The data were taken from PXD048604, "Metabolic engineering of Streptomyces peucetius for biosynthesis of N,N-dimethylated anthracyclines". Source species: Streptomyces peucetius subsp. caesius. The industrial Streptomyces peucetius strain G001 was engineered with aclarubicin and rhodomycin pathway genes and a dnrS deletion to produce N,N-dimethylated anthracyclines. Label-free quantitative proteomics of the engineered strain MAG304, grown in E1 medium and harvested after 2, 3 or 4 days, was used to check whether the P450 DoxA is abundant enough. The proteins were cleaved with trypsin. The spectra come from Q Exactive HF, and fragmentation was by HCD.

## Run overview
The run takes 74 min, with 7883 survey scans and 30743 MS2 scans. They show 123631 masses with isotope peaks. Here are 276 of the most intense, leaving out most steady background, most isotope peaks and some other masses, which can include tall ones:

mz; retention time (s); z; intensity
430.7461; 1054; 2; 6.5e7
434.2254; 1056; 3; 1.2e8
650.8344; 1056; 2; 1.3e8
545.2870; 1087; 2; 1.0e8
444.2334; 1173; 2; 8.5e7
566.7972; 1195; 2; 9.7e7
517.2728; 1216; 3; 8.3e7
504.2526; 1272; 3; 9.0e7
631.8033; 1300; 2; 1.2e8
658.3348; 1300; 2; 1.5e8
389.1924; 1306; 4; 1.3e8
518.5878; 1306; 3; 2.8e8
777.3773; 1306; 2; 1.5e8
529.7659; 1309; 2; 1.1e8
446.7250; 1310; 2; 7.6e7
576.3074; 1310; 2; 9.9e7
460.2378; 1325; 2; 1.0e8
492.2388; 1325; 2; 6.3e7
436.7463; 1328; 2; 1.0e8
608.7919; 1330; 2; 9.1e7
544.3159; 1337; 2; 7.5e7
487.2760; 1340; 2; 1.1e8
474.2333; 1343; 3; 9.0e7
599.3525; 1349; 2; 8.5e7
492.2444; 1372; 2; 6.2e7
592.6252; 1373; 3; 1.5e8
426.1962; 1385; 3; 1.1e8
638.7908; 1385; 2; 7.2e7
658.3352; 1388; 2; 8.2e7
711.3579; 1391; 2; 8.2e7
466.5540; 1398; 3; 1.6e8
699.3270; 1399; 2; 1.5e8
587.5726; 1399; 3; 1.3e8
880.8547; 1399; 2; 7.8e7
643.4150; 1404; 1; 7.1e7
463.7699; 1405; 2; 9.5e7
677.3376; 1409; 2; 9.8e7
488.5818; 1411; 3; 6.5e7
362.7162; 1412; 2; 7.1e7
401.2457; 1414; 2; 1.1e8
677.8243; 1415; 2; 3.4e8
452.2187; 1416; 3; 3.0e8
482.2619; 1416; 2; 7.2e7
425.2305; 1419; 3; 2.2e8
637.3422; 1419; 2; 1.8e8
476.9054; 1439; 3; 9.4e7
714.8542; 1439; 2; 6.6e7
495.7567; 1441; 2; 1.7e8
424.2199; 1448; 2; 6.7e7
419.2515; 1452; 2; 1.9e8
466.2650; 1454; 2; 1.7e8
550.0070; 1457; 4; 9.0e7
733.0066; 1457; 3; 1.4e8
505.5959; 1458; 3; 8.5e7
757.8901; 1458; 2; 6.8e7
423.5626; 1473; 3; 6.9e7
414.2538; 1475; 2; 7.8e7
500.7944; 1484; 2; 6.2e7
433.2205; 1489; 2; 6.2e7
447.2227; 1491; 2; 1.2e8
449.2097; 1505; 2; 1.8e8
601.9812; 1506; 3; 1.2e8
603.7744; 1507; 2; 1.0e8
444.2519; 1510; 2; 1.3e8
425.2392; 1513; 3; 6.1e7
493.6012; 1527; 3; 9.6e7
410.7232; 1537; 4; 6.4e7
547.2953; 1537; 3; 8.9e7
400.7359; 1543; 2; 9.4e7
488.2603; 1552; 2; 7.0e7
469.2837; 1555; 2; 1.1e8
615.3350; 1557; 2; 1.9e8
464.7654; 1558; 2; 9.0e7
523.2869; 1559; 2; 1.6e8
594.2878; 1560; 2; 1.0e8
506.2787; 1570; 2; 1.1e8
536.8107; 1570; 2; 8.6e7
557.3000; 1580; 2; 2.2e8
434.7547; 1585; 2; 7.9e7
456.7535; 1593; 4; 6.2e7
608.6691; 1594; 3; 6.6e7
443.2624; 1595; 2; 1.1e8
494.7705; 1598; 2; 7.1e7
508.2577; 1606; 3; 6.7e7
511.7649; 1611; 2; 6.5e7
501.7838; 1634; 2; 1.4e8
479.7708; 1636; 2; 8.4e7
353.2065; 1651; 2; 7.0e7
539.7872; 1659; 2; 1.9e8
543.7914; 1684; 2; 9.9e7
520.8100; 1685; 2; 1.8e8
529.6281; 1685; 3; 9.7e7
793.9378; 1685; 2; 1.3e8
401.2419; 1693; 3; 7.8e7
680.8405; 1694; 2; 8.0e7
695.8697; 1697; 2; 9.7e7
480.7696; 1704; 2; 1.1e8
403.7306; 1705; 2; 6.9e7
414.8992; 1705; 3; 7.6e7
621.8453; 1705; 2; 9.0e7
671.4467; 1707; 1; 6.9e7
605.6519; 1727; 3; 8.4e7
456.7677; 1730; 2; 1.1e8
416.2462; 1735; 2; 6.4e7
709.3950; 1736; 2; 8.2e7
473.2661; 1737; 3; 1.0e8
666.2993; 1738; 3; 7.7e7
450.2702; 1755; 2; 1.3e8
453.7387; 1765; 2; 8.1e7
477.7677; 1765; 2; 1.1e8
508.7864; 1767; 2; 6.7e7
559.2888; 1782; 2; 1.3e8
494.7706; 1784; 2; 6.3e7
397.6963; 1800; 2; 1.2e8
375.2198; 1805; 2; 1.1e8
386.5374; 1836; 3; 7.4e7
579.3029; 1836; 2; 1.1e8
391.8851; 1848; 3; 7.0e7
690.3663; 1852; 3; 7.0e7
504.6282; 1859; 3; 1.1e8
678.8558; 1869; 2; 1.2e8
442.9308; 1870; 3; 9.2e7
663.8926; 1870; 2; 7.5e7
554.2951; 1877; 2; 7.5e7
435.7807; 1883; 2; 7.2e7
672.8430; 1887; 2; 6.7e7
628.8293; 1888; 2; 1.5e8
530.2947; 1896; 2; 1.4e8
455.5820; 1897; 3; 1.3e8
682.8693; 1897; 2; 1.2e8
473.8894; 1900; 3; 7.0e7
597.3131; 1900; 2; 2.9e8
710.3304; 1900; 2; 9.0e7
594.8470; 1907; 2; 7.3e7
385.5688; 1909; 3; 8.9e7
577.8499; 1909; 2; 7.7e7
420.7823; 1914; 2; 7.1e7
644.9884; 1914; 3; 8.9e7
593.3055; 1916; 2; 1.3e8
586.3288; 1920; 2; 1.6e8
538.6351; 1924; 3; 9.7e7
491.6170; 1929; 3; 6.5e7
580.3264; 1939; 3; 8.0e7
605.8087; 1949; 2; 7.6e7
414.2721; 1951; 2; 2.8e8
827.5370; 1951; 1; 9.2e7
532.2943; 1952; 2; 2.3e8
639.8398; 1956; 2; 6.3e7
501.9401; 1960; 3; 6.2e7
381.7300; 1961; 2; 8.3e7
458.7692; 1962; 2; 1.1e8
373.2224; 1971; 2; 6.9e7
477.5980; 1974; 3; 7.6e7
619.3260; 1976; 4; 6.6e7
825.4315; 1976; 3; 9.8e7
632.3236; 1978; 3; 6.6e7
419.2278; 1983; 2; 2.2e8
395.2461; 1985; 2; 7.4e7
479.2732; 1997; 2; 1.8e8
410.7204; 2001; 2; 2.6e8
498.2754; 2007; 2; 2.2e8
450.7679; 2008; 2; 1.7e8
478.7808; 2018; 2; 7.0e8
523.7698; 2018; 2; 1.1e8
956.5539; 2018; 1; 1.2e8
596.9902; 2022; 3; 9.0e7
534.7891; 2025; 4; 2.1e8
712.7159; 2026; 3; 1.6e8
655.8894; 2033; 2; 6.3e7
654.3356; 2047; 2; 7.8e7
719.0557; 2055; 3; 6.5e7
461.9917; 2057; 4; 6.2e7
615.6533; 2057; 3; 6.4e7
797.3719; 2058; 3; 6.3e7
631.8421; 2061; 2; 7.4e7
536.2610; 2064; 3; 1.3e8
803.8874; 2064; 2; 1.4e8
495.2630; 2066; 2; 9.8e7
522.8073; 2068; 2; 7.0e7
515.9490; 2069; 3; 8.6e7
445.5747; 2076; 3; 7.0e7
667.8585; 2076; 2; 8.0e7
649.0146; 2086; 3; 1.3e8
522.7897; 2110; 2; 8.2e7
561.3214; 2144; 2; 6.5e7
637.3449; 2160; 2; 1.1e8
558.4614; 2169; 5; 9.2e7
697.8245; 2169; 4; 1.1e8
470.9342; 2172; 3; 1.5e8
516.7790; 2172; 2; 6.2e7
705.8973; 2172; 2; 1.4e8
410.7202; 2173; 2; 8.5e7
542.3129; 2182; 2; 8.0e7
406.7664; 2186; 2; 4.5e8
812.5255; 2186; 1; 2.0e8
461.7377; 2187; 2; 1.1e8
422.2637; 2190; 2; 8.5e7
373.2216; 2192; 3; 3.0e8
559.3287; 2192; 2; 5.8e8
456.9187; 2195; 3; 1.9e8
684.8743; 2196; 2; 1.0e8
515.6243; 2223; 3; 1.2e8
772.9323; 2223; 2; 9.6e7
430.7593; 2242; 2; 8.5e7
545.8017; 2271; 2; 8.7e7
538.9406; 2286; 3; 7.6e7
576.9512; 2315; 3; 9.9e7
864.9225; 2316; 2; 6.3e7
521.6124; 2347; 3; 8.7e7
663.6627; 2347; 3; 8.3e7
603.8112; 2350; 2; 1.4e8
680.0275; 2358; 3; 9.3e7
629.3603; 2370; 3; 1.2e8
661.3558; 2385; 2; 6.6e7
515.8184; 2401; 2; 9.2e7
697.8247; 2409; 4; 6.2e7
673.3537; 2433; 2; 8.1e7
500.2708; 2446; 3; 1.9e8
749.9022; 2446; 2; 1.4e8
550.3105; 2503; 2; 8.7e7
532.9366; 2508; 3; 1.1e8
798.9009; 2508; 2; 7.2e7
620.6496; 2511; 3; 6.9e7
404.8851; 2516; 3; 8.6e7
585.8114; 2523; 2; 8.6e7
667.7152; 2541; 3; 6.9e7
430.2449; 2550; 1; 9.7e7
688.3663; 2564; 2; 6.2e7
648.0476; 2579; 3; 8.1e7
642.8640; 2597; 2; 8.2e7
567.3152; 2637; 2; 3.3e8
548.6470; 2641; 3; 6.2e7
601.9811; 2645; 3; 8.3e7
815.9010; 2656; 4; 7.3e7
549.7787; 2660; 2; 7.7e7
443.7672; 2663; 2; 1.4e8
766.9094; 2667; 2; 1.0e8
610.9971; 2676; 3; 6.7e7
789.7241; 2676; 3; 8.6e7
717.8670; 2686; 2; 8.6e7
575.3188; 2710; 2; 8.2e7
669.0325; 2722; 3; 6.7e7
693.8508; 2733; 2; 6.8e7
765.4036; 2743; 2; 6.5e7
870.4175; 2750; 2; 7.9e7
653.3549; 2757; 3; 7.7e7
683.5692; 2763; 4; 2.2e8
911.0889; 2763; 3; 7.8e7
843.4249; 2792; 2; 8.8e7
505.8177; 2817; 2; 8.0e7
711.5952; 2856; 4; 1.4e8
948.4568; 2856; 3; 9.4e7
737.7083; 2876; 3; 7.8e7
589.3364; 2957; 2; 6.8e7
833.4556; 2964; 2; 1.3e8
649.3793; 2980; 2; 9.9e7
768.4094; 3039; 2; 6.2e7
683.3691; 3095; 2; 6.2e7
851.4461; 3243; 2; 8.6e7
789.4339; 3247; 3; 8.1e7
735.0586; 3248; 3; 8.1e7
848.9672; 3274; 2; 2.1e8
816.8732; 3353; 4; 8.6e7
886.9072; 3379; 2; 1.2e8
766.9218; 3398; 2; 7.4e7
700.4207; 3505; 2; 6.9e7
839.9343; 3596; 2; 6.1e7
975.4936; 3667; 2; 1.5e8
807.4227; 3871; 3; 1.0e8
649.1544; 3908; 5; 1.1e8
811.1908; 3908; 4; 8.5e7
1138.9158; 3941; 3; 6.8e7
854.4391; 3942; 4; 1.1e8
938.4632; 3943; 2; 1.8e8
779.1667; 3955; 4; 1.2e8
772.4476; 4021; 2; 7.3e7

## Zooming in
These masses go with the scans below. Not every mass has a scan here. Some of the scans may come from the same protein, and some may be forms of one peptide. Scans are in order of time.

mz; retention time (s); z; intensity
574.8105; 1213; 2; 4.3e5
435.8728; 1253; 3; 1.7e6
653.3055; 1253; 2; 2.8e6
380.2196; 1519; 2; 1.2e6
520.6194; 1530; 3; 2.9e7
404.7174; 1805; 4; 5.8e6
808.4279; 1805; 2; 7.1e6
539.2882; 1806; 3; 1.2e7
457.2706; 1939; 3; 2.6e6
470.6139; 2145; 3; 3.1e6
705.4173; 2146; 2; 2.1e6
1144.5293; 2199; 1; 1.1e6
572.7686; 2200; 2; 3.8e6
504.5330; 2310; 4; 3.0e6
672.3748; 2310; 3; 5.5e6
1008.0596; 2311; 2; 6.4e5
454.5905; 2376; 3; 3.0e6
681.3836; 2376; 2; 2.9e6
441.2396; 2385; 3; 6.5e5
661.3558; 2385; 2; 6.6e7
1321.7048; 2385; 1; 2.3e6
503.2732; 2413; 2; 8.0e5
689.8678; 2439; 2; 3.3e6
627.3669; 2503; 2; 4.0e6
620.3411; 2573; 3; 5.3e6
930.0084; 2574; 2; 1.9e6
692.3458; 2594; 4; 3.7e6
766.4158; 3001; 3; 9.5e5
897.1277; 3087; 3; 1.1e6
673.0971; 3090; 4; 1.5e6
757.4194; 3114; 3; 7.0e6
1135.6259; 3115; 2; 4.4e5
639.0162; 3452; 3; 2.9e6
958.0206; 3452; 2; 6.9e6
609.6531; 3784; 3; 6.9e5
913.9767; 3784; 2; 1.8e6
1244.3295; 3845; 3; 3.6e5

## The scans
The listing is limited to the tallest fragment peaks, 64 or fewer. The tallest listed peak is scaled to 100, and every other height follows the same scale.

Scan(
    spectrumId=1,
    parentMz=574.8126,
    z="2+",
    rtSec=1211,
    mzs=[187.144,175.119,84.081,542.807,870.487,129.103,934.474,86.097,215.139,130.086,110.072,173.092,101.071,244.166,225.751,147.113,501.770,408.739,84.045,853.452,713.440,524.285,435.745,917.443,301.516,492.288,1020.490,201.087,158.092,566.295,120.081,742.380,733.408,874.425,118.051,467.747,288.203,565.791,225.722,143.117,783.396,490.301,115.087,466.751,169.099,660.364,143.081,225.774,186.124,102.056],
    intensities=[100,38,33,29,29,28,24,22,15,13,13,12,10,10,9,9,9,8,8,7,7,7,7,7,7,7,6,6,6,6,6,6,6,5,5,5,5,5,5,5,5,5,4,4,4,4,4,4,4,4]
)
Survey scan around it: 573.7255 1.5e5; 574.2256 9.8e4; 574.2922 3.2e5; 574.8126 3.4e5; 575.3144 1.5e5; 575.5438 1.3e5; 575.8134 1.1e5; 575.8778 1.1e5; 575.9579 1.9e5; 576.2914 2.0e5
Ions assigned: nothing assigned
Assignment: unassigned

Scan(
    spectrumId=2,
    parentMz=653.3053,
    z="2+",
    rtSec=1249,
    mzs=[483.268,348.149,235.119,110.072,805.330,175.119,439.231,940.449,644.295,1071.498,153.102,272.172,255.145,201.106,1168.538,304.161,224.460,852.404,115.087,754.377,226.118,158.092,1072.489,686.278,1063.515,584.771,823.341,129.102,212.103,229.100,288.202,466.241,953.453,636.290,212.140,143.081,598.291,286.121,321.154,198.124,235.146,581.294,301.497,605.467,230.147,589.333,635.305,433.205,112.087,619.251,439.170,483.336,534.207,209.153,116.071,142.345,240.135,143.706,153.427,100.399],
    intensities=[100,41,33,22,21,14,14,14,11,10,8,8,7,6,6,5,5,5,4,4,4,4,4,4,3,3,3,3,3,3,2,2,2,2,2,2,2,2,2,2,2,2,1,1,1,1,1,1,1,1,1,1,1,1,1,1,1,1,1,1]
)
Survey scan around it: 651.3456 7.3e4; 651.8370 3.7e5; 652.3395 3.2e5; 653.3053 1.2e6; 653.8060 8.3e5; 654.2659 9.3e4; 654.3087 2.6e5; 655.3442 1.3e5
Ions assigned: 110.07 = immonium H; 112.09 = immonium R-NH3; 158.09 = y1-NH3; 175.12 = y1; 201.11 = internal PM-CO; 212.10 = internal PN; 229.10 = internal PM; 235.12 = b2; 255.15 = y2-NH3; 272.17 = y2; 286.12 = internal PMG; 348.15 = b3-H2O; 466.24 = y4-NH3; 483.27 = y4; 534.21 = b5-H2O; 584.77 = y11++; 598.29 = y5; 644.30 = precursor-H2O++; 754.38 = y7; 805.33 = b8-H2O; 823.34 = b8; 940.45 = y9; 1071.50 = y10; 1168.54 = y11
Assignment: HPMGEGVDPNPR
P(correct): 99%
From: Acetyl-CoA C-acyltransferase (OGH68_29140, A0ABY6IDP4)

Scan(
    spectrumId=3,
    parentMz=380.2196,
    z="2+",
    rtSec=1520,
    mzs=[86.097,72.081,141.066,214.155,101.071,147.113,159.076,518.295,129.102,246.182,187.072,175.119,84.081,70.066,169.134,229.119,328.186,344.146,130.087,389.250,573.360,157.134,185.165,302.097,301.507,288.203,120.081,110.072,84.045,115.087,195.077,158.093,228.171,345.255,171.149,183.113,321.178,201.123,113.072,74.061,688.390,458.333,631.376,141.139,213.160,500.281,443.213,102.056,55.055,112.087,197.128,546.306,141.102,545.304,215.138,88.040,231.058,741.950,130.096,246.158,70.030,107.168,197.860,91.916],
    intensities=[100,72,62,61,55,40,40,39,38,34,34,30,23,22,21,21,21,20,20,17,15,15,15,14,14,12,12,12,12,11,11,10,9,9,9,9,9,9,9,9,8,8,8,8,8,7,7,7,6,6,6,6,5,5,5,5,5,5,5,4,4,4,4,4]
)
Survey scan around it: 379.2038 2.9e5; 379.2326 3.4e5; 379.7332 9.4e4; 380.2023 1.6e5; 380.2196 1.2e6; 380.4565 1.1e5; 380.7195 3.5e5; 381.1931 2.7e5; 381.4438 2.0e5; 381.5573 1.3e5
Ions assigned: 72.08 = immonium V; 84.08 = immonium K-NH3; 86.10 = immonium L/I; 88.04 = immonium D; 129.10 = y1-H2O; 130.09 = y1-NH3; 147.11 = y1; 159.08 = a2; 187.07 = b2; 228.17 = y2-H2O; 246.18 = y2; 302.10 = b3; 328.19 = internal DLV; 344.15 = internal DDL; 345.26 = y3; 443.21 = internal DDLV; 458.33 = y4; 573.36 = y5; 688.39 = y6
Assignment: ADDLVVK
P(correct): 90%
From: Acetyl-CoA C-acyltransferase (OGH68_29140, A0ABY6IDP4)

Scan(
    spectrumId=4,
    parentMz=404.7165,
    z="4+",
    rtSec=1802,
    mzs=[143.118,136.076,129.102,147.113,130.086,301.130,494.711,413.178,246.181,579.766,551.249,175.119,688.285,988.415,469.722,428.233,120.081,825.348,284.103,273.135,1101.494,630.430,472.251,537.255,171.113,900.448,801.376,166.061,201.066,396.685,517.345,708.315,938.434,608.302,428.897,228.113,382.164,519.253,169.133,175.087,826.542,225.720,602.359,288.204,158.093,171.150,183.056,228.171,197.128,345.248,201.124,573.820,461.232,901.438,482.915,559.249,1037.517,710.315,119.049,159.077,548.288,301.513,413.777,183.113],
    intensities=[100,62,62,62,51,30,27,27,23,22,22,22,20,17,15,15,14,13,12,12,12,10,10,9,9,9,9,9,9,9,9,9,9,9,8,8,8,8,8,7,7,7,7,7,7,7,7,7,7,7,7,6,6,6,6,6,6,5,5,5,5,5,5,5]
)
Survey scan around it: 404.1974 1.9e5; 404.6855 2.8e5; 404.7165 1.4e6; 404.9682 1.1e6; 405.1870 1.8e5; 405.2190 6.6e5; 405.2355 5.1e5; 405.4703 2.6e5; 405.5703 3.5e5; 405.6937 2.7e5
Compared with scan 3, the neutral mass is about 856.41 Da heavier. Shared peaks include scan 3's y1, y2 and y3.
Ions assigned: 129.10 = y1-H2O; 130.09 = y1-NH3; 136.08 = immonium Y; 143.12 = a2; 147.11 = y1; 171.11 = b2; 228.17 = y2-H2O; 246.18 = y2; 345.25 = y3; 428.23 = y11+++; 579.77 = b10++
Assignment: GIYHETRADDLVVK
P(correct): 90%
From: Acetyl-CoA C-acyltransferase (OGH68_29140, A0ABY6IDP4)

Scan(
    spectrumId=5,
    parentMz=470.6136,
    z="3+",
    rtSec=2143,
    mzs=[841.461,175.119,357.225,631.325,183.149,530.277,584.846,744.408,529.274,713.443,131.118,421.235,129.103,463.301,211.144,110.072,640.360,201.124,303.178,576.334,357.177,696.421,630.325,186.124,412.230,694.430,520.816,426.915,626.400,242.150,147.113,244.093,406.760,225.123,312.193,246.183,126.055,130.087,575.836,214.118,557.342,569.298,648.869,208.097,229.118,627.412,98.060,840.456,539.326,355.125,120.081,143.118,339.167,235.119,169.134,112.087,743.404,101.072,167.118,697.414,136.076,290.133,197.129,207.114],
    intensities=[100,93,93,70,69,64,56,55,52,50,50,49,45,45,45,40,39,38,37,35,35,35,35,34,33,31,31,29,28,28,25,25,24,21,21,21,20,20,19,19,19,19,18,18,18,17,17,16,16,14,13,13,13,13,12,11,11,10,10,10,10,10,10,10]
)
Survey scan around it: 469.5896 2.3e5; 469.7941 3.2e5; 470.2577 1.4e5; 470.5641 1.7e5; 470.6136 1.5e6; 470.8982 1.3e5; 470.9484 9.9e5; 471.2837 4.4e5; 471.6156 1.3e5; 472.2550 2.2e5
Ions assigned: 101.07 = immonium Q; 112.09 = immonium R-NH3; 175.12 = y1; 225.12 = b2-NH3; 242.15 = b2; 357.18 = internal QDL; 357.23 = y6++; 406.76 = y7++; 463.30 = y8++; 520.82 = y9++; 575.84 = y10-H2O++; 576.33 = y10-NH3++; 584.85 = y10++; 640.36 = y11-NH3++; 648.87 = y11++; 696.42 = y6-NH3; 713.44 = y6
Assignment: IQQDLVPVSVRR
P(correct): 99%
From: Acetyl-CoA C-acyltransferase (OGH68_29140, A0ABY6IDP4)

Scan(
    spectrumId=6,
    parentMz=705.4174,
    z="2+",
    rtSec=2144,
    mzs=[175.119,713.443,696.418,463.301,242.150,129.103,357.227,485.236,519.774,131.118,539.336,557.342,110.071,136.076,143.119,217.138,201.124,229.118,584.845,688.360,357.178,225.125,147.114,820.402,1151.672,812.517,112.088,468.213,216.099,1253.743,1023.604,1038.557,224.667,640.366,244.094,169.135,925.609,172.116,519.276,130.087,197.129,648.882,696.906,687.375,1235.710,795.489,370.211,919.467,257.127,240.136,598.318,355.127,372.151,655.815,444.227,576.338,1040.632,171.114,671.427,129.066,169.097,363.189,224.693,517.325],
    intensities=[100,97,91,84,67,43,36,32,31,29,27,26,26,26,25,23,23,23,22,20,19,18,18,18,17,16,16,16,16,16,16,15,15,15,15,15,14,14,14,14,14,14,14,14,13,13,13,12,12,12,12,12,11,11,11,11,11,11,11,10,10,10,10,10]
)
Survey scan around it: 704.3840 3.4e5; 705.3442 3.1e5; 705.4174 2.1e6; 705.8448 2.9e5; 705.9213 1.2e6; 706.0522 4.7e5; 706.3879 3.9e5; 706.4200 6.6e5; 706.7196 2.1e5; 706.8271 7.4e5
Same neutral mass as scan 5, in a different charge state and at about the same time. Recurring here: that scan's b2, y1, y6, y6++, y8++, y10++ and y11++.
Ions assigned: 112.09 = immonium R-NH3; 169.14 = internal VP-CO; 175.12 = y1; 197.13 = internal VP; 201.12 = internal DL-CO; 216.10 = internal QD-CO; 225.13 = b2-NH3; 229.12 = internal DL; 242.15 = b2; 244.09 = internal QD; 257.13 = internal QQ; 357.18 = internal QDL; 357.23 = y6++; 370.21 = b3; 372.15 = internal QQD; 463.30 = y8++; 468.21 = b4-NH3; 485.24 = b4; 517.33 = y4; 576.34 = y10-NH3++; 584.85 = y10++; 598.32 = b5; 640.37 = y11-NH3++; 648.88 = y11++; 696.42 = precursor-H2O++; 696.91 = precursor-NH3++; 713.44 = y6; 795.49 = y7-NH3; 812.52 = y7; 925.61 = y8; 1023.60 = y9-NH3; 1040.63 = y9; 1151.67 = y10-NH3; 1235.71 = b11
Assignment: IQQDLVPVSVRR
P(correct): 99%
From: Acetyl-CoA C-acyltransferase (OGH68_29140, A0ABY6IDP4)

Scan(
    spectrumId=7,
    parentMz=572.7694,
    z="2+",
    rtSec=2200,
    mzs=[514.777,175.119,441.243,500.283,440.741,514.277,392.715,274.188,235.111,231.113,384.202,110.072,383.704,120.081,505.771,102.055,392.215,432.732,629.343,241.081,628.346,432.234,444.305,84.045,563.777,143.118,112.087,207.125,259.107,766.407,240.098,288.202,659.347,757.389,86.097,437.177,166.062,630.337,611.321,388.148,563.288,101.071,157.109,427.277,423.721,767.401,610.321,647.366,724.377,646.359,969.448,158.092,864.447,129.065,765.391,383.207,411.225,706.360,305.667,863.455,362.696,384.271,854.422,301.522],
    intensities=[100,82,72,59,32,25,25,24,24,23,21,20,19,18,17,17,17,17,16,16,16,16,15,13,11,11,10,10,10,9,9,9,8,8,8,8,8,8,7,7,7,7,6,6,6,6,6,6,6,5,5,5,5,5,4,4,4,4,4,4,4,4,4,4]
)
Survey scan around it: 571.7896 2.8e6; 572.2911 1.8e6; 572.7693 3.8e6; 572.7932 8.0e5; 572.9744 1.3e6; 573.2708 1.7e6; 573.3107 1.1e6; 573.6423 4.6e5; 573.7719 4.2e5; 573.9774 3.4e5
Ions assigned: 84.05 = a1; 101.07 = immonium Q; 102.06 = immonium E; 112.09 = immonium R-NH3; 120.08 = immonium F; 157.11 = y1-H2O; 158.09 = y1-NH3; 175.12 = y1; 231.11 = a2; 259.11 = b2; 274.19 = y2; 305.67 = y5-H2O++; 388.15 = b3; 500.28 = y4; 610.32 = y5-H2O; 611.32 = y5-NH3; 628.35 = y5; 757.39 = y6
Assignment: [Gln->pyro-Glu]-QFEEQPEVR
P(correct): 99%
From: Acetyl-CoA C-acyltransferase (OGH68_29140, A0ABY6IDP4)

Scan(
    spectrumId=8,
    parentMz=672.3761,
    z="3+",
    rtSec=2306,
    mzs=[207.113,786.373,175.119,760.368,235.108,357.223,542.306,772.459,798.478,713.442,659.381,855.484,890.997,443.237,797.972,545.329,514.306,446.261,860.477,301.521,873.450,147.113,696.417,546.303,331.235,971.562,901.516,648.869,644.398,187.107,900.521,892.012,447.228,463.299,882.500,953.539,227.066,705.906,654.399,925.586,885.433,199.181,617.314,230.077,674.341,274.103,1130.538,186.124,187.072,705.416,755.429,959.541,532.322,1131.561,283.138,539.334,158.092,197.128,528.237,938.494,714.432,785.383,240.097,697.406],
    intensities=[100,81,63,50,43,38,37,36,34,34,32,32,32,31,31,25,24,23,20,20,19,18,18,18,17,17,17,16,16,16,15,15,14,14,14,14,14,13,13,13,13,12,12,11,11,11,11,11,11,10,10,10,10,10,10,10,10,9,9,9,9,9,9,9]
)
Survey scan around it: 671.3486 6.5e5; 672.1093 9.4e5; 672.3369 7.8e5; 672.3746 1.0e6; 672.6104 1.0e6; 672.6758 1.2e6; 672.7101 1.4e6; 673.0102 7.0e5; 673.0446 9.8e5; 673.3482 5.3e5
Compared with scan 6, this peptide measures about 605.29 Da heavier. The peaks in common include that scan's y1, y6, y6++, y8++ and y11++.
Ions assigned: 158.09 = y1-NH3; 175.12 = y1; 207.11 = a2; 235.11 = b2; 357.22 = y6++; 463.30 = y8++; 648.87 = y11++; 696.42 = y6-NH3; 705.42 = y12++; 713.44 = y6; 797.97 = y14++; 798.48 = y14++ M+1; 855.48 = y15++; 882.50 = y16-NH3++; 891.00 = y16++; 925.59 = y8
Assignment: AYADGKIQQDLVPVSVRR
P(correct): 90%
From: Acetyl-CoA C-acyltransferase (OGH68_29140, A0ABY6IDP4)

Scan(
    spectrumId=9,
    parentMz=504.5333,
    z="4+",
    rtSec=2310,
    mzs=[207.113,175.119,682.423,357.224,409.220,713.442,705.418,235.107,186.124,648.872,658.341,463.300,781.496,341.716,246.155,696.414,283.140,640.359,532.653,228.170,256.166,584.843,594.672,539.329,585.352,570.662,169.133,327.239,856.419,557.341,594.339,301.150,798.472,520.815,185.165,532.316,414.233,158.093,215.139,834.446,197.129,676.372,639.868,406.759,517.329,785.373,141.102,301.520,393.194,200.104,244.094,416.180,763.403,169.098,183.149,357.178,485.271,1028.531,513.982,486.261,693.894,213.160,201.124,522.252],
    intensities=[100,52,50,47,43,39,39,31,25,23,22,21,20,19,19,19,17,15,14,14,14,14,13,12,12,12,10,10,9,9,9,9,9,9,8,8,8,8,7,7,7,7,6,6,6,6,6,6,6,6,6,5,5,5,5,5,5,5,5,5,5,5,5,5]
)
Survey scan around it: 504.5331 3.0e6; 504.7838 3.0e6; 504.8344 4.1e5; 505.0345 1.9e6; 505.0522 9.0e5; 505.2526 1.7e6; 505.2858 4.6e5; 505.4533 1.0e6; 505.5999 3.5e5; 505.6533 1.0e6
Same neutral mass as scan 8, in a different charge state and at about the same time. Shared peaks include scan 8's b2, y1, y6, y6++, y8++, y11++ and y12++.
Ions assigned: 158.09 = y1-NH3; 169.13 = internal VP-CO; 175.12 = y1; 185.17 = internal LV-CO; 186.12 = internal GK; 197.13 = internal VP; 207.11 = a2; 213.16 = internal LV; 235.11 = b2; 244.09 = internal QD; 301.15 = internal DGK; 357.18 = internal QDL; 357.22 = y6++; 406.76 = y7++; 414.23 = internal DGKI; 463.30 = y8++; 520.82 = y9++; 532.32 = y14+++; 532.65 = y14+++ M+1; 539.33 = internal PVSVR; 570.66 = y15+++; 584.84 = y10++; 594.34 = y16+++; 594.67 = y16+++ M+1; 639.87 = y11-H2O++; 640.36 = y11-NH3++; 648.87 = y11++; 696.41 = y6-NH3; 705.42 = y12++; 713.44 = y6
Assignment: AYADGKIQQDLVPVSVRR
P(correct): 99%
From: Acetyl-CoA C-acyltransferase (OGH68_29140, A0ABY6IDP4)

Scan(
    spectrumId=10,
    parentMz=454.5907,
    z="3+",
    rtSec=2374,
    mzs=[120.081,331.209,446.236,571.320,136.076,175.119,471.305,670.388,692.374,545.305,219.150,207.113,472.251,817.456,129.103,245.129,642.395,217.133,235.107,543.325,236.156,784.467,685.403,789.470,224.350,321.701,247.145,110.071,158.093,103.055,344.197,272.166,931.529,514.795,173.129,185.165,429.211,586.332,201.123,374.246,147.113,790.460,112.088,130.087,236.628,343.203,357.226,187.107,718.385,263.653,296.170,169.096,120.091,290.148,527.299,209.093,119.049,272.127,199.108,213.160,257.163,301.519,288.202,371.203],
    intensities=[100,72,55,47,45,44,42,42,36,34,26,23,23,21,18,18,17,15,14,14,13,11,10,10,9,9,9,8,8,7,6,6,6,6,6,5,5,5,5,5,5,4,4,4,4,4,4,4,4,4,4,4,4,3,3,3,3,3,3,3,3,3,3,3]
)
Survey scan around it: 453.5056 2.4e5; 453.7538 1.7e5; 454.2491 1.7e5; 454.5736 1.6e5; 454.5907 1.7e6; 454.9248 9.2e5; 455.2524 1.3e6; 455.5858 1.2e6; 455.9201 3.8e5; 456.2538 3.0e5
Ions assigned: 112.09 = immonium R-NH3; 120.08 = immonium F; 158.09 = y1-NH3; 173.13 = a2; 175.12 = y1; 201.12 = b2; 219.15 = internal VF-CO; 236.63 = b4++; 247.15 = internal VF; 257.16 = y2-NH3; 331.21 = y3; 357.23 = b3; 371.20 = internal VRD; 429.21 = y4-NH3; 446.24 = y4; 472.25 = b4; 527.30 = y5-H2O; 543.33 = a5; 545.31 = y5; 571.32 = b5; 642.40 = a6; 670.39 = b6; 692.37 = y6; 817.46 = b7
Assignment: TVRDVVFVDGVR
P(correct): 99%
From: Acetyl-CoA C-acyltransferase (OGH68_29140, A0ABY6IDP4)
Likely interfering peptide: YATPFVVDPAKR, charge 3, m/z 455.25; its peaks: 235.11 = b2; 471.31 = y4; 586.33 = y5; 685.40 = y6; 784.47 = y7

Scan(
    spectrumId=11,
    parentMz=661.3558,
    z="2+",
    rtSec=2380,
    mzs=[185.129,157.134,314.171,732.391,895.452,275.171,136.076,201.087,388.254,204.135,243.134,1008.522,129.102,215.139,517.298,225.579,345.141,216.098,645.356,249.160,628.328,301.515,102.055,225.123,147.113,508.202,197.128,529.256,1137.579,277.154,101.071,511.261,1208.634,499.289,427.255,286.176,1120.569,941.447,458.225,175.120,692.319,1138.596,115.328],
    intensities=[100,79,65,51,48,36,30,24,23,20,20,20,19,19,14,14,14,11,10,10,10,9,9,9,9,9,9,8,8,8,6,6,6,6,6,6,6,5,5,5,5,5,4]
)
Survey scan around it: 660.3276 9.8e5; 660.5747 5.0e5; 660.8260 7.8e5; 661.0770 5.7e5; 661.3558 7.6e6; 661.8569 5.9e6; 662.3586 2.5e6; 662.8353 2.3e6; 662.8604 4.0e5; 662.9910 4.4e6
Ions assigned: 101.07 = immonium Q; 102.06 = immonium E; 129.10 = y1-H2O; 136.08 = immonium Y; 147.11 = y1; 157.13 = a2; 185.13 = b2; 201.09 = internal AE; 204.14 = y2; 215.14 = internal EL-CO; 216.10 = internal SQ; 225.12 = internal EL-H2O; 243.13 = internal EL; 249.16 = internal LY-CO; 275.17 = y3; 277.15 = internal LY; 286.18 = a3; 314.17 = b3; 345.14 = internal SQE; 388.25 = y4; 427.26 = b4; 458.23 = internal SQEL; 499.29 = y5-H2O; 508.20 = internal YSQE; 517.30 = y5; 628.33 = y6-NH3; 645.36 = y6; 732.39 = y7; 895.45 = y8; 1137.58 = y10
Assignment: LAELYSQELAGK
P(correct): 99%

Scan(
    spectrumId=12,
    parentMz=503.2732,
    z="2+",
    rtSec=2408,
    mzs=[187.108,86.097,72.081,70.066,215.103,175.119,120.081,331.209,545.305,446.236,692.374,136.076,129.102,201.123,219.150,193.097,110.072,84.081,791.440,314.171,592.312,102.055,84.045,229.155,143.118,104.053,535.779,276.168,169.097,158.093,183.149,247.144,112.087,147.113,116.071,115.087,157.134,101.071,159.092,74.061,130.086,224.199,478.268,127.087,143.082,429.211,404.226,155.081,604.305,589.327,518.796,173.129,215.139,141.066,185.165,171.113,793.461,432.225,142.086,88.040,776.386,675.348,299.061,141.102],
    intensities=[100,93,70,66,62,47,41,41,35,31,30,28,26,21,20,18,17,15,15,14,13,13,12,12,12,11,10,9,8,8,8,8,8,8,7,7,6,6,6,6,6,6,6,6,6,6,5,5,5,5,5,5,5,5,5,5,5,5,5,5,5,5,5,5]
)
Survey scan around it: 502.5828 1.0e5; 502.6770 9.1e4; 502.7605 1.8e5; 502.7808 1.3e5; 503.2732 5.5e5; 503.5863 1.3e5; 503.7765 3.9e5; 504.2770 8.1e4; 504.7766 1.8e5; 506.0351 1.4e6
Compared with scan 10, this peptide measures about 356.22 Da lighter. Recurring here: that scan's y1, y3, y4, y5 and y6. Moved by the same mass: that scan's b5 to 215.10 (b2 here), b6 to 314.17 (b3 here).
Ions assigned: 72.08 = immonium V; 88.04 = a1; 112.09 = immonium R-NH3; 120.08 = immonium F; 158.09 = y1-NH3; 175.12 = y1; 187.11 = a2; 215.10 = b2; 219.15 = internal VF-CO; 247.14 = internal VF; 314.17 = b3; 331.21 = y3; 429.21 = y4-NH3; 446.24 = y4; 545.31 = y5; 692.37 = y6; 791.44 = y7
Assignment: DVVFVDGVR
P(correct): 99%
From: Acetyl-CoA C-acyltransferase (OGH68_29140, A0ABY6IDP4)

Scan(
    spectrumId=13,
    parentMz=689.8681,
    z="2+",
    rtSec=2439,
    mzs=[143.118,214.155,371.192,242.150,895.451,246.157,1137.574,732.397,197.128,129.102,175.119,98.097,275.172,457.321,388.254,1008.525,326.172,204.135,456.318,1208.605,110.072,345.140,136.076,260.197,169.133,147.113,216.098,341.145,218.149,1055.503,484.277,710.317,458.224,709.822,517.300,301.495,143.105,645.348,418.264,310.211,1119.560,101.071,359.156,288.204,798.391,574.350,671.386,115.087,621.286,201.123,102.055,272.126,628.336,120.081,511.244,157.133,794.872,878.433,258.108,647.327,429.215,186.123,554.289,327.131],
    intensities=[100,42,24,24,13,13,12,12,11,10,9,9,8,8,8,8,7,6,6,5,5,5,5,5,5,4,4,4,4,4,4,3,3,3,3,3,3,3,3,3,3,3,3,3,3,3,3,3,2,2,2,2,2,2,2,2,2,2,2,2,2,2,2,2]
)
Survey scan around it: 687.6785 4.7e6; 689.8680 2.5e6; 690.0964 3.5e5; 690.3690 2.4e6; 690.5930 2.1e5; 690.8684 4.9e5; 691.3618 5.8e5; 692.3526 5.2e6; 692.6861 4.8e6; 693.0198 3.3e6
Against scan 11, the neutral mass is about 57.02 Da heavier. The peaks in common include scan 11's y2, y3, y4, y5, y6, y7, y8 and y10. Shifted by that mass: that scan's b2 to 242.15, b3 to 371.19, b4 to 484.28.
Ions assigned: 101.07 = immonium Q; 102.06 = immonium E; 129.10 = y1-H2O; 136.08 = immonium Y; 143.12 = a1; 147.11 = y1; 186.12 = y2-H2O; 204.14 = y2; 214.16 = a2; 216.10 = internal SQ; 242.15 = b2; 258.11 = internal QE; 275.17 = y3; 327.13 = internal SQE-H2O; 345.14 = internal SQE; 371.19 = b3; 388.25 = y4; 458.22 = internal SQEL; 484.28 = b4; 517.30 = y5; 628.34 = y6-NH3; 645.35 = y6; 647.33 = b5; 732.40 = y7; 878.43 = y8-NH3; 895.45 = y8; 1008.53 = y9; 1119.56 = y10-H2O; 1137.57 = y10; 1208.61 = y11
Assignment: [Carbamidomethyl]-LAELYSQELAGK
P(correct): 85%

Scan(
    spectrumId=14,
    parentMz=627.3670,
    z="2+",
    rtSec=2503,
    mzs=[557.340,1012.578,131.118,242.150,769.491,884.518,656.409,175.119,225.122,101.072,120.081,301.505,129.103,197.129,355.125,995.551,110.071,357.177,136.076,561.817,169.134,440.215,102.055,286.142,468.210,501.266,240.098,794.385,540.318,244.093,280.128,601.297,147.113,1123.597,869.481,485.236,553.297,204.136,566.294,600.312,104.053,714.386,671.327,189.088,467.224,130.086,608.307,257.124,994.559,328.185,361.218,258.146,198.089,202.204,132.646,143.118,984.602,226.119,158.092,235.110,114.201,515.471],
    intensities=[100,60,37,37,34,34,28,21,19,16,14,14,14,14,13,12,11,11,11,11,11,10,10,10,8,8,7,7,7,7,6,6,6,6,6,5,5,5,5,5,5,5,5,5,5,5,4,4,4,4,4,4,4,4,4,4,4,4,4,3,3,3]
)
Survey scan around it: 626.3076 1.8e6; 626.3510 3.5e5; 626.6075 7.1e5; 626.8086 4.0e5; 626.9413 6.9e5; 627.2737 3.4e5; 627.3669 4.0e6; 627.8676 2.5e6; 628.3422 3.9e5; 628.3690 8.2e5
Against scan 5, the neutral mass is about 156.10 Da lighter. Shared peaks include scan 5's b2 and y1. Shifted by that mass: scan 5's y6 to 557.34 (y5 here).
Ions assigned: 101.07 = immonium Q; 158.09 = y1-NH3; 169.13 = internal VP-CO; 175.12 = y1; 197.13 = internal VP; 225.12 = b2-NH3; 242.15 = b2; 244.09 = internal QD; 257.12 = internal QQ; 328.19 = internal DLV; 357.18 = internal QDL; 361.22 = y3; 467.22 = b4-H2O; 468.21 = b4-NH3; 485.24 = b4; 540.32 = y5-NH3; 557.34 = y5; 561.82 = y10-H2O++; 656.41 = y6; 769.49 = y7; 884.52 = y8; 994.56 = y9-H2O; 995.55 = y9-NH3; 1012.58 = y9
Assignment: IQQDLVPVSVR
P(correct): 99%
From: Acetyl-CoA C-acyltransferase (OGH68_29140, A0ABY6IDP4)

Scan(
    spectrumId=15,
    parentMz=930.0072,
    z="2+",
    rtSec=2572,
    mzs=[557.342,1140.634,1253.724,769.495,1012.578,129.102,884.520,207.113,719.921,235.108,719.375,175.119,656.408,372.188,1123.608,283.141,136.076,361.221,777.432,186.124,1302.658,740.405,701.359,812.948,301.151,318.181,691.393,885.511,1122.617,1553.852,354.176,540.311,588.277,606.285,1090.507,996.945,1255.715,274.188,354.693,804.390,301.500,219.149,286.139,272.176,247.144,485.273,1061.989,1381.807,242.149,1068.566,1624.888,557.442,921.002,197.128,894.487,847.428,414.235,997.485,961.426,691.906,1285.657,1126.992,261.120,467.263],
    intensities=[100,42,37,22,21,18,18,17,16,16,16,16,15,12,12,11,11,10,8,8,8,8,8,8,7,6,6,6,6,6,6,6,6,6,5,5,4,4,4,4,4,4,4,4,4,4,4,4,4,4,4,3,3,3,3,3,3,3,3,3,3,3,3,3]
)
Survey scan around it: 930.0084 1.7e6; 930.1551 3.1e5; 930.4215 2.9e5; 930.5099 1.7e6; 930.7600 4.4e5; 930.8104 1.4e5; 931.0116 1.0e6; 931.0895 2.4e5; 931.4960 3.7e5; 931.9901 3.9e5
Compared with scan 9, the neutral mass is about 156.10 Da lighter. Shared peaks include scan 9's b2 and y1. Moved by the same mass: that scan's y6 to 557.34 (y5 here).
Ions assigned: 136.08 = immonium Y; 175.12 = y1; 186.12 = internal GK; 197.13 = internal VP; 207.11 = a2; 235.11 = b2; 242.15 = internal IQ; 274.19 = y2; 301.15 = internal DGK; 361.22 = y3; 372.19 = internal ADGK; 414.24 = internal DGKI; 540.31 = y5-NH3; 557.34 = y5; 588.28 = b6-H2O; 606.29 = b6; 656.41 = y6; 701.36 = b7-H2O; 719.38 = b7; 719.92 = y13++; 769.50 = y7; 777.43 = y14++; 812.95 = y15++; 847.43 = b8; 884.52 = y8; 894.49 = y16++; 921.00 = precursor-H2O++; 1012.58 = y9; 1090.51 = b10; 1122.62 = y10-H2O; 1123.61 = y10-NH3; 1140.63 = y10; 1253.72 = y11; 1285.66 = b12-NH3; 1302.66 = b12; 1381.81 = y12; 1553.85 = y14; 1624.89 = y15
Assignment: AYADGKIQQDLVPVSVR
P(correct): 99%
From: Acetyl-CoA C-acyltransferase (OGH68_29140, A0ABY6IDP4)

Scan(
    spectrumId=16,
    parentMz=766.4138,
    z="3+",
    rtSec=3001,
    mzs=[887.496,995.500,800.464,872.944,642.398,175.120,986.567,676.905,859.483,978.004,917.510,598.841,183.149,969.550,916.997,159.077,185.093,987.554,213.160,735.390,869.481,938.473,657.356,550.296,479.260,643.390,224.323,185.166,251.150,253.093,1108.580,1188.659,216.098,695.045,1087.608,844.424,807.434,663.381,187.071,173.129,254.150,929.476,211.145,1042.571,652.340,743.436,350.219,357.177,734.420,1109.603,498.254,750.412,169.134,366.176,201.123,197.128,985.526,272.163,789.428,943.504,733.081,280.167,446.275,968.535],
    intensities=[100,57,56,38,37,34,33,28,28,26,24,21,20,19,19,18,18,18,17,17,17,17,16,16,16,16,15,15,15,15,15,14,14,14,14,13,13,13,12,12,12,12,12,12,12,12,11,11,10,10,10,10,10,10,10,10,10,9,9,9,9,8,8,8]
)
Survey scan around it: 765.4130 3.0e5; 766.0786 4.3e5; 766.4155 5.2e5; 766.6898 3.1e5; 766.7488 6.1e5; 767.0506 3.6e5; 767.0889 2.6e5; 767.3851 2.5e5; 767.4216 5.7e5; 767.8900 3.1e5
Ions assigned: 159.08 = internal GT; 169.13 = internal PV-CO; 173.13 = internal LS-CO; 175.12 = y1; 185.17 = a2; 197.13 = internal PV; 201.12 = internal LS; 213.16 = b2; 254.15 = internal ALS-H2O; 272.16 = internal ALS; 350.22 = b3; 366.18 = internal VHE; 446.28 = y4; 479.26 = b4; 498.25 = b10++; 550.30 = b5; 642.40 = y6; 663.38 = b6; 743.44 = y7; 750.41 = b7; 789.43 = b8-H2O; 800.46 = y8; 807.43 = b8; 869.48 = y9-H2O; 887.50 = y9; 917.00 = b19-H2O++; 938.47 = b9; 968.54 = y10-H2O; 969.55 = y10-NH3; 986.57 = y10; 995.50 = b10; 1087.61 = y11; 1108.58 = b11; 1188.66 = y12
Assignment: LVHEALSGMGITTVSGTPVTGIR selected as M+1
P(correct): 90%

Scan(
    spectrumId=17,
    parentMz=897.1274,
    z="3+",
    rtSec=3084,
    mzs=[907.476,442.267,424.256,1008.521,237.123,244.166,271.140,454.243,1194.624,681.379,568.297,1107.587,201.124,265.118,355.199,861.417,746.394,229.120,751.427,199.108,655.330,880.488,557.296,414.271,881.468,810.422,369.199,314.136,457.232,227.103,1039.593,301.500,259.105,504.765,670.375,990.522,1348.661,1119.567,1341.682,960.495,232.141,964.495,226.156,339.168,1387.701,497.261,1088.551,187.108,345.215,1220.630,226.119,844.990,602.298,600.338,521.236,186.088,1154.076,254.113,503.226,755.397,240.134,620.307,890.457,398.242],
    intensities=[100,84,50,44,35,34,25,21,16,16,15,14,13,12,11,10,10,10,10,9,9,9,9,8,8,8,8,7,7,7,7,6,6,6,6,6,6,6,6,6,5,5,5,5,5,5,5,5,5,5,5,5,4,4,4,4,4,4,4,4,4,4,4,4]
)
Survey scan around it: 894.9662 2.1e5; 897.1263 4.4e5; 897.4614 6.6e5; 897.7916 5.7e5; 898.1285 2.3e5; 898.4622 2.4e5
Ions assigned: 186.09 = internal GQ; 187.11 = internal SV; 199.11 = internal TP; 201.12 = internal VT; 227.10 = internal PE; 229.12 = internal VE; 232.14 = y2; 237.12 = a2; 265.12 = b2; 369.20 = y3; 454.24 = y8++; 497.26 = y4; 503.23 = b5-H2O; 504.77 = y9++; 521.24 = b5; 568.30 = y5; 602.30 = b6-H2O; 620.31 = b6; 681.38 = y6; 810.42 = y7; 890.46 = y8-NH3; 907.48 = y8; 990.52 = b9; 1008.52 = y9; 1088.55 = b21-NH3++; 1107.59 = y10; 1119.57 = b10; 1194.62 = y11; 1220.63 = b11; 1341.68 = y12; 1348.66 = b13
Assignment: TYGQAVEKLETGAFSVTPELAQHGR
P(correct): 99%

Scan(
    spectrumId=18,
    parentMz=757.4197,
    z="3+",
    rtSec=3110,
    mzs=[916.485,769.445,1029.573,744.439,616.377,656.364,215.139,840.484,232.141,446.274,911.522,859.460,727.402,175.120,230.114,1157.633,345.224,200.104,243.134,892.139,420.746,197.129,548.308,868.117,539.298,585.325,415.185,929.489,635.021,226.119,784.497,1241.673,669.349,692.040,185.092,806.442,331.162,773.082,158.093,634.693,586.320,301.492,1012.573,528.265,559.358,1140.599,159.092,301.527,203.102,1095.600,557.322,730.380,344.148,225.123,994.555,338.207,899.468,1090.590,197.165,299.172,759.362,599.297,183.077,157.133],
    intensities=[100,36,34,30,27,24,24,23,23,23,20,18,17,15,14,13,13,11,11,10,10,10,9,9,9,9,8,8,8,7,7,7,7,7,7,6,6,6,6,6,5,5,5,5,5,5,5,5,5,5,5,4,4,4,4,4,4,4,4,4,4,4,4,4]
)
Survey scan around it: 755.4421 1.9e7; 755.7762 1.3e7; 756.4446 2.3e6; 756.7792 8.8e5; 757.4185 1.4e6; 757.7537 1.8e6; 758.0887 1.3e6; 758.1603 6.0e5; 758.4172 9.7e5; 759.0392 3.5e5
Ions assigned: 158.09 = y1-NH3; 175.12 = y1; 185.09 = internal TT-H2O; 197.13 = internal LT-H2O; 203.10 = internal TT; 215.14 = internal LT; 230.11 = internal TQ; 232.14 = y2; 299.17 = internal QIG; 331.16 = internal TTQ; 344.15 = internal DEV; 345.22 = y3; 415.19 = internal DEVA; 420.75 = b8++; 446.27 = y4; 548.31 = b11-H2O++; 559.36 = y5; 585.33 = b5; 616.38 = y6; 656.36 = b6; 727.40 = y7-NH3; 744.44 = y7; 769.45 = b7; 840.48 = b8; 859.46 = y8; 899.47 = y9-NH3; 911.52 = b9; 916.49 = y9; 994.56 = b10-H2O; 1012.57 = b10; 1029.57 = y10; 1095.60 = b11-H2O; 1140.60 = y11-NH3; 1157.63 = y11; 1241.67 = b12
Assignment: KIDEVAIAATTQIGDQGLTLGR
P(correct): 99%
From: Acetyl-CoA C-acyltransferase (OGH68_29140, A0ABY6IDP4)

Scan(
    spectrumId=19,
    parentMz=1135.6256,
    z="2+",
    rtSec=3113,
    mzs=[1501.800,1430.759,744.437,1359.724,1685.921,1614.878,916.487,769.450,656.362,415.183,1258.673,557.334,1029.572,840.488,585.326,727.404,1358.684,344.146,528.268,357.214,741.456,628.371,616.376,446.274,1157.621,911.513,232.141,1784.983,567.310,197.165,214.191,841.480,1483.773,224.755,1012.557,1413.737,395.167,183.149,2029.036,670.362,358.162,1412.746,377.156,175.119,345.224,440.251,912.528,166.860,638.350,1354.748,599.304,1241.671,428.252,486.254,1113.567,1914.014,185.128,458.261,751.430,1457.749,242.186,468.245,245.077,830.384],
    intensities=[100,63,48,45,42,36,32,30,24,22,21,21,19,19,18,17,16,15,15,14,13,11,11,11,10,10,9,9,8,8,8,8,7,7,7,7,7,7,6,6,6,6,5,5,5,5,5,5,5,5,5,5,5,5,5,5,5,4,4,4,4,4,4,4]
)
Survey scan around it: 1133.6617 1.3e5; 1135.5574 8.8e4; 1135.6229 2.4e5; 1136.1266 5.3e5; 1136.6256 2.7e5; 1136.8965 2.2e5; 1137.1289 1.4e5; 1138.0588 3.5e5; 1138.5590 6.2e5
Same neutral mass as scan 18, in a different charge state and at about the same time. Shared peaks include that scan's y2, y3, y4, y6, y7, y9, y10 and y11.
Ions assigned: 175.12 = y1; 185.13 = internal AI; 214.19 = a2; 232.14 = y2; 242.19 = b2; 245.08 = internal DE; 344.15 = internal DEV; 345.22 = y3; 357.21 = b3; 358.16 = internal IDE; 415.18 = internal DEVA; 446.27 = y4; 458.26 = a4; 468.25 = b4-H2O; 486.25 = b4; 567.31 = b5-H2O; 585.33 = b5; 616.38 = y6; 638.35 = b6-H2O; 656.36 = b6; 727.40 = y7-NH3; 744.44 = y7; 751.43 = b7-H2O; 769.45 = b7; 840.49 = b8; 911.51 = b9; 916.49 = y9; 1012.56 = b10; 1029.57 = y10; 1157.62 = y11; 1241.67 = b12; 1258.67 = y12; 1354.75 = b13; 1359.72 = y13; 1412.75 = y14-H2O; 1413.74 = y14-NH3; 1430.76 = y14; 1483.77 = y15-H2O; 1501.80 = y15; 1614.88 = y16; 1685.92 = y17; 1784.98 = y18; 1914.01 = y19; 2029.04 = y20
Assignment: KIDEVAIAATTQIGDQGLTLGR
P(correct): 99%
From: Acetyl-CoA C-acyltransferase (OGH68_29140, A0ABY6IDP4)

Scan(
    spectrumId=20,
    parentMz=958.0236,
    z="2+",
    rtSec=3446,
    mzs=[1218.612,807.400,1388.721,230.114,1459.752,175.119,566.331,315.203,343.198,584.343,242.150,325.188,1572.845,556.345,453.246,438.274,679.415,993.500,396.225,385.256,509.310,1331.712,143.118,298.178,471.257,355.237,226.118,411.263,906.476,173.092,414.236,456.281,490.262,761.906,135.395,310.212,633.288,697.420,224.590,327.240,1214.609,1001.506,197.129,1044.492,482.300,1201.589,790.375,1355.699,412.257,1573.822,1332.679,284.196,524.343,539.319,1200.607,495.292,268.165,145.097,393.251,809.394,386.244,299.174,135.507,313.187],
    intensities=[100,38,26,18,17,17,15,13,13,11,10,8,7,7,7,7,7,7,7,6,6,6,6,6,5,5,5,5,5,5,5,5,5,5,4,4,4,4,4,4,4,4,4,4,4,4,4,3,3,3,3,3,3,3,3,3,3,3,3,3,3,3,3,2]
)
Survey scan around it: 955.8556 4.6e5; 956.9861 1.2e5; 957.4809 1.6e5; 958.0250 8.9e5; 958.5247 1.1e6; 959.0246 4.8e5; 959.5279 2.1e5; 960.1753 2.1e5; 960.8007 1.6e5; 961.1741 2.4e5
Ions assigned: 145.10 = a2; 173.09 = b2; 175.12 = y1; 197.13 = internal VP; 226.12 = internal PQ; 230.11 = b3; 242.15 = internal AGI; 268.17 = internal GLP; 284.20 = internal GIL; 315.20 = a4; 325.19 = b4-H2O; 343.20 = b4; 355.24 = internal AGIL; 396.23 = internal GLPQ; 438.27 = b5-H2O; 456.28 = b5; 490.26 = y4; 509.31 = b6-H2O; 556.35 = a7; 566.33 = b7-H2O; 584.34 = b7; 633.29 = internal PGYSID; 679.42 = b8-H2O; 697.42 = b8; 790.38 = y7-NH3; 807.40 = y7; 906.48 = y8; 993.50 = y9; 1200.61 = y11-H2O; 1201.59 = y11-NH3; 1218.61 = y11; 1388.72 = y13; 1459.75 = y14; 1572.85 = y15
Assignment: TAGILAGLPQSVPGYSIDR
P(correct): 99%
From: Acetyl-CoA C-acyltransferase (OGH68_29140, A0ABY6IDP4)

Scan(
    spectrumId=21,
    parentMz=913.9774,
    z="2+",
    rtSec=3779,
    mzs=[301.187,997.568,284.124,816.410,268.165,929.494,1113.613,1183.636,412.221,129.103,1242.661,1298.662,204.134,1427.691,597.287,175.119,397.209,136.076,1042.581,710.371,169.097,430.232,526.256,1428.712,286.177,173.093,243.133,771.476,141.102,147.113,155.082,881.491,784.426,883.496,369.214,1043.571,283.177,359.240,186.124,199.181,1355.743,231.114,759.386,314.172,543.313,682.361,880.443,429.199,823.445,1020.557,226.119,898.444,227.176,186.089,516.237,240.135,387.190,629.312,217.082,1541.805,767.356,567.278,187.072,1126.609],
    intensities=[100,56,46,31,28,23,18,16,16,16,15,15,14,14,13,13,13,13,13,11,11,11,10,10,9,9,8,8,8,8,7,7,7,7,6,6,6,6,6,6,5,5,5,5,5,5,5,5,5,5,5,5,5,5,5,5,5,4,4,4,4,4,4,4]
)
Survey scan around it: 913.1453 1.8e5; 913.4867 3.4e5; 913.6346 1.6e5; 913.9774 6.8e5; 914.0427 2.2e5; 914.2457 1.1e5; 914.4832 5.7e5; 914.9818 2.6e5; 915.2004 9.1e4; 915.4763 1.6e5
Ions assigned: 129.10 = y1-H2O; 147.11 = y1; 186.12 = y2-H2O; 204.13 = y2; 283.18 = y3-H2O; 284.12 = internal PAD; 301.19 = y3; 314.17 = internal LEA; 387.19 = internal LGSE; 397.21 = internal PADL; 412.22 = y4-H2O; 429.20 = internal ADLE; 430.23 = y4; 543.31 = y5; 567.28 = b6-H2O; 597.29 = internal PADLEA; 759.39 = y7; 767.36 = b8-H2O; 816.41 = y8; 880.44 = b9-H2O; 898.44 = b9; 929.49 = y9; 1042.58 = y10; 1113.61 = y11; 1242.66 = y12; 1355.74 = y13; 1541.81 = y15
Assignment: TSPADLEALLGSEIEPGK
P(correct): 99%

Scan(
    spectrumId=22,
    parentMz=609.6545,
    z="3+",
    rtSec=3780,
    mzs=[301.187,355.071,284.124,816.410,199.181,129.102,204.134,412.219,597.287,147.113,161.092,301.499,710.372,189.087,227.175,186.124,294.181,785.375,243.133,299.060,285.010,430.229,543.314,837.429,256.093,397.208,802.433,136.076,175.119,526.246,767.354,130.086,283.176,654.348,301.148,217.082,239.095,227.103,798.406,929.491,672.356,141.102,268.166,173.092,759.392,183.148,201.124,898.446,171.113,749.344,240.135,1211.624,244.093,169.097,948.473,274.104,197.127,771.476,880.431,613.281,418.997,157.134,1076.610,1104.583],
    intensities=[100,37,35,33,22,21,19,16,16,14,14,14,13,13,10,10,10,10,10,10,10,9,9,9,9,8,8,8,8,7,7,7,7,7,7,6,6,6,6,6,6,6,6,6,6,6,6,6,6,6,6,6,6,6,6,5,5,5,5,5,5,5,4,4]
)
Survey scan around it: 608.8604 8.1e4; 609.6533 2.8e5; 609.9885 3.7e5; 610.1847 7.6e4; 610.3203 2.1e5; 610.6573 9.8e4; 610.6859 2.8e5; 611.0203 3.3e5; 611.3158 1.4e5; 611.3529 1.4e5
Same neutral mass as scan 21, in a different charge state and at about the same time. Shared peaks include scan 21's y1, y2, y3, y4, y5, y7, y8 and y9.
Ions assigned: 129.10 = y1-H2O; 130.09 = y1-NH3; 141.10 = internal PA-CO; 147.11 = y1; 161.09 = a2; 169.10 = internal PA; 171.11 = internal LG; 186.12 = y2-H2O; 189.09 = b2; 199.18 = internal LL-CO; 204.13 = y2; 217.08 = internal SE; 227.10 = internal EP; 227.18 = internal LL; 243.13 = internal LE; 256.09 = internal GSE-H2O; 274.10 = internal GSE; 283.18 = y3-H2O; 284.12 = internal PAD; 301.19 = y3; 397.21 = internal PADL; 412.22 = y4-H2O; 430.23 = y4; 543.31 = y5; 597.29 = internal PADLEA; 654.35 = y6-H2O; 672.36 = y6; 759.39 = y7; 767.35 = b8-H2O; 798.41 = y8-H2O; 816.41 = y8; 898.45 = b9; 929.49 = y9
Assignment: TSPADLEALLGSEIEPGK
P(correct): 99%

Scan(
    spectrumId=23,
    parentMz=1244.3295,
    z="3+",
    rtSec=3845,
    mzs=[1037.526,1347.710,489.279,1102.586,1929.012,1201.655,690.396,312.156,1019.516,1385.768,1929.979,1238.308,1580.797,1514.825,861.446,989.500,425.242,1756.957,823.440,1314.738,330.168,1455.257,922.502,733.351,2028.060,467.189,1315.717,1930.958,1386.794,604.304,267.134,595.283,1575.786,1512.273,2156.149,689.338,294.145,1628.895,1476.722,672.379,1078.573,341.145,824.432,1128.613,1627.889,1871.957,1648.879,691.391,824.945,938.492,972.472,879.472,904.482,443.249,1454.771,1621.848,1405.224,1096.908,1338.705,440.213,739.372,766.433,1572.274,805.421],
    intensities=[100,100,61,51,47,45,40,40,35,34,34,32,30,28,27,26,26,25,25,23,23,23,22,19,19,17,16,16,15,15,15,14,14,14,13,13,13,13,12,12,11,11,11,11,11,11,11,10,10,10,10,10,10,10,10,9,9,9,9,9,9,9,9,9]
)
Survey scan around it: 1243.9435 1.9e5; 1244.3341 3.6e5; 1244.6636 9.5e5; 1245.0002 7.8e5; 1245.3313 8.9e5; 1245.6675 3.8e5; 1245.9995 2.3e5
Ions assigned: nothing assigned
Assignment: no confident match

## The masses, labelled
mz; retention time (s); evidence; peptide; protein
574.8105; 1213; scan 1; unknown; -
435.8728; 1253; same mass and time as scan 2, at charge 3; HPMGEGVDPNPR; Acetyl-CoA C-acyltransferase (A0ABY6IDP4)
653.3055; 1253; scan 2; HPMGEGVDPNPR; Acetyl-CoA C-acyltransferase (A0ABY6IDP4)
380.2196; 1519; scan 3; ADDLVVK; Acetyl-CoA C-acyltransferase (A0ABY6IDP4)
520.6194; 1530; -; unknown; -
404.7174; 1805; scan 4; GIYHETRADDLVVK; Acetyl-CoA C-acyltransferase (A0ABY6IDP4)
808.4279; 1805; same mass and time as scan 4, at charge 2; GIYHETRADDLVVK; Acetyl-CoA C-acyltransferase (A0ABY6IDP4)
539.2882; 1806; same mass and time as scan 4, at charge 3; GIYHETRADDLVVK; Acetyl-CoA C-acyltransferase (A0ABY6IDP4)
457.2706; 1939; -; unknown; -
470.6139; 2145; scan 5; IQQDLVPVSVRR; Acetyl-CoA C-acyltransferase (A0ABY6IDP4)
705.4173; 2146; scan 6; IQQDLVPVSVRR; Acetyl-CoA C-acyltransferase (A0ABY6IDP4)
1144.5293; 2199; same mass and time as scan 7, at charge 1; [Gln->pyro-Glu]-QFEEQPEVR; Acetyl-CoA C-acyltransferase (A0ABY6IDP4)
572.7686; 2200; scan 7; [Gln->pyro-Glu]-QFEEQPEVR; Acetyl-CoA C-acyltransferase (A0ABY6IDP4)
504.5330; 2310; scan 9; AYADGKIQQDLVPVSVRR; Acetyl-CoA C-acyltransferase (A0ABY6IDP4)
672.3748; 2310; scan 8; AYADGKIQQDLVPVSVRR; Acetyl-CoA C-acyltransferase (A0ABY6IDP4)
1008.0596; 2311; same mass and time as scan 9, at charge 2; AYADGKIQQDLVPVSVRR; Acetyl-CoA C-acyltransferase (A0ABY6IDP4)
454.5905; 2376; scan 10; TVRDVVFVDGVR; Acetyl-CoA C-acyltransferase (A0ABY6IDP4)
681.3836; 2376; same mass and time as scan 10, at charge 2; TVRDVVFVDGVR; Acetyl-CoA C-acyltransferase (A0ABY6IDP4)
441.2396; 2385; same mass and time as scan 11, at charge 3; LAELYSQELAGK; -
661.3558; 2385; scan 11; LAELYSQELAGK; -
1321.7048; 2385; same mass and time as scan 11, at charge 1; LAELYSQELAGK; -
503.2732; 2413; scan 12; DVVFVDGVR; Acetyl-CoA C-acyltransferase (A0ABY6IDP4)
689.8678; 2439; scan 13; [Carbamidomethyl]-LAELYSQELAGK; -
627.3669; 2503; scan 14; IQQDLVPVSVR; Acetyl-CoA C-acyltransferase (A0ABY6IDP4)
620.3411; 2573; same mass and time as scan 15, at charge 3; AYADGKIQQDLVPVSVR; Acetyl-CoA C-acyltransferase (A0ABY6IDP4)
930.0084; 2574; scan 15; AYADGKIQQDLVPVSVR; Acetyl-CoA C-acyltransferase (A0ABY6IDP4)
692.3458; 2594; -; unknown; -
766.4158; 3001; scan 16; LVHEALSGMGITTVSGTPVTGIR selected as M+1; -
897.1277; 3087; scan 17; TYGQAVEKLETGAFSVTPELAQHGR; -
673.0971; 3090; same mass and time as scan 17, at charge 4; TYGQAVEKLETGAFSVTPELAQHGR; -
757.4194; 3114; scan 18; KIDEVAIAATTQIGDQGLTLGR; Acetyl-CoA C-acyltransferase (A0ABY6IDP4)
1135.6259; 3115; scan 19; KIDEVAIAATTQIGDQGLTLGR; Acetyl-CoA C-acyltransferase (A0ABY6IDP4)
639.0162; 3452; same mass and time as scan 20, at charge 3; TAGILAGLPQSVPGYSIDR; Acetyl-CoA C-acyltransferase (A0ABY6IDP4)
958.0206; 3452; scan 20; TAGILAGLPQSVPGYSIDR; Acetyl-CoA C-acyltransferase (A0ABY6IDP4)
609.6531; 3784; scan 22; TSPADLEALLGSEIEPGK; -
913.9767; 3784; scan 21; TSPADLEALLGSEIEPGK; -
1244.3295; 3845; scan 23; unknown; -

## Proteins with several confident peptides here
- Scans 2, 3, 4, 5, 6, 7, 8, 9, 10, 12, 14, 15, 18, 19 and 20: 12 peptides of Acetyl-CoA C-acyltransferase (OGH68_29140, A0ABY6IDP4). These scans cover residues 4-15, 25-38, 54-94, 129-140, 187-204 and 370-378 of its 408 residues.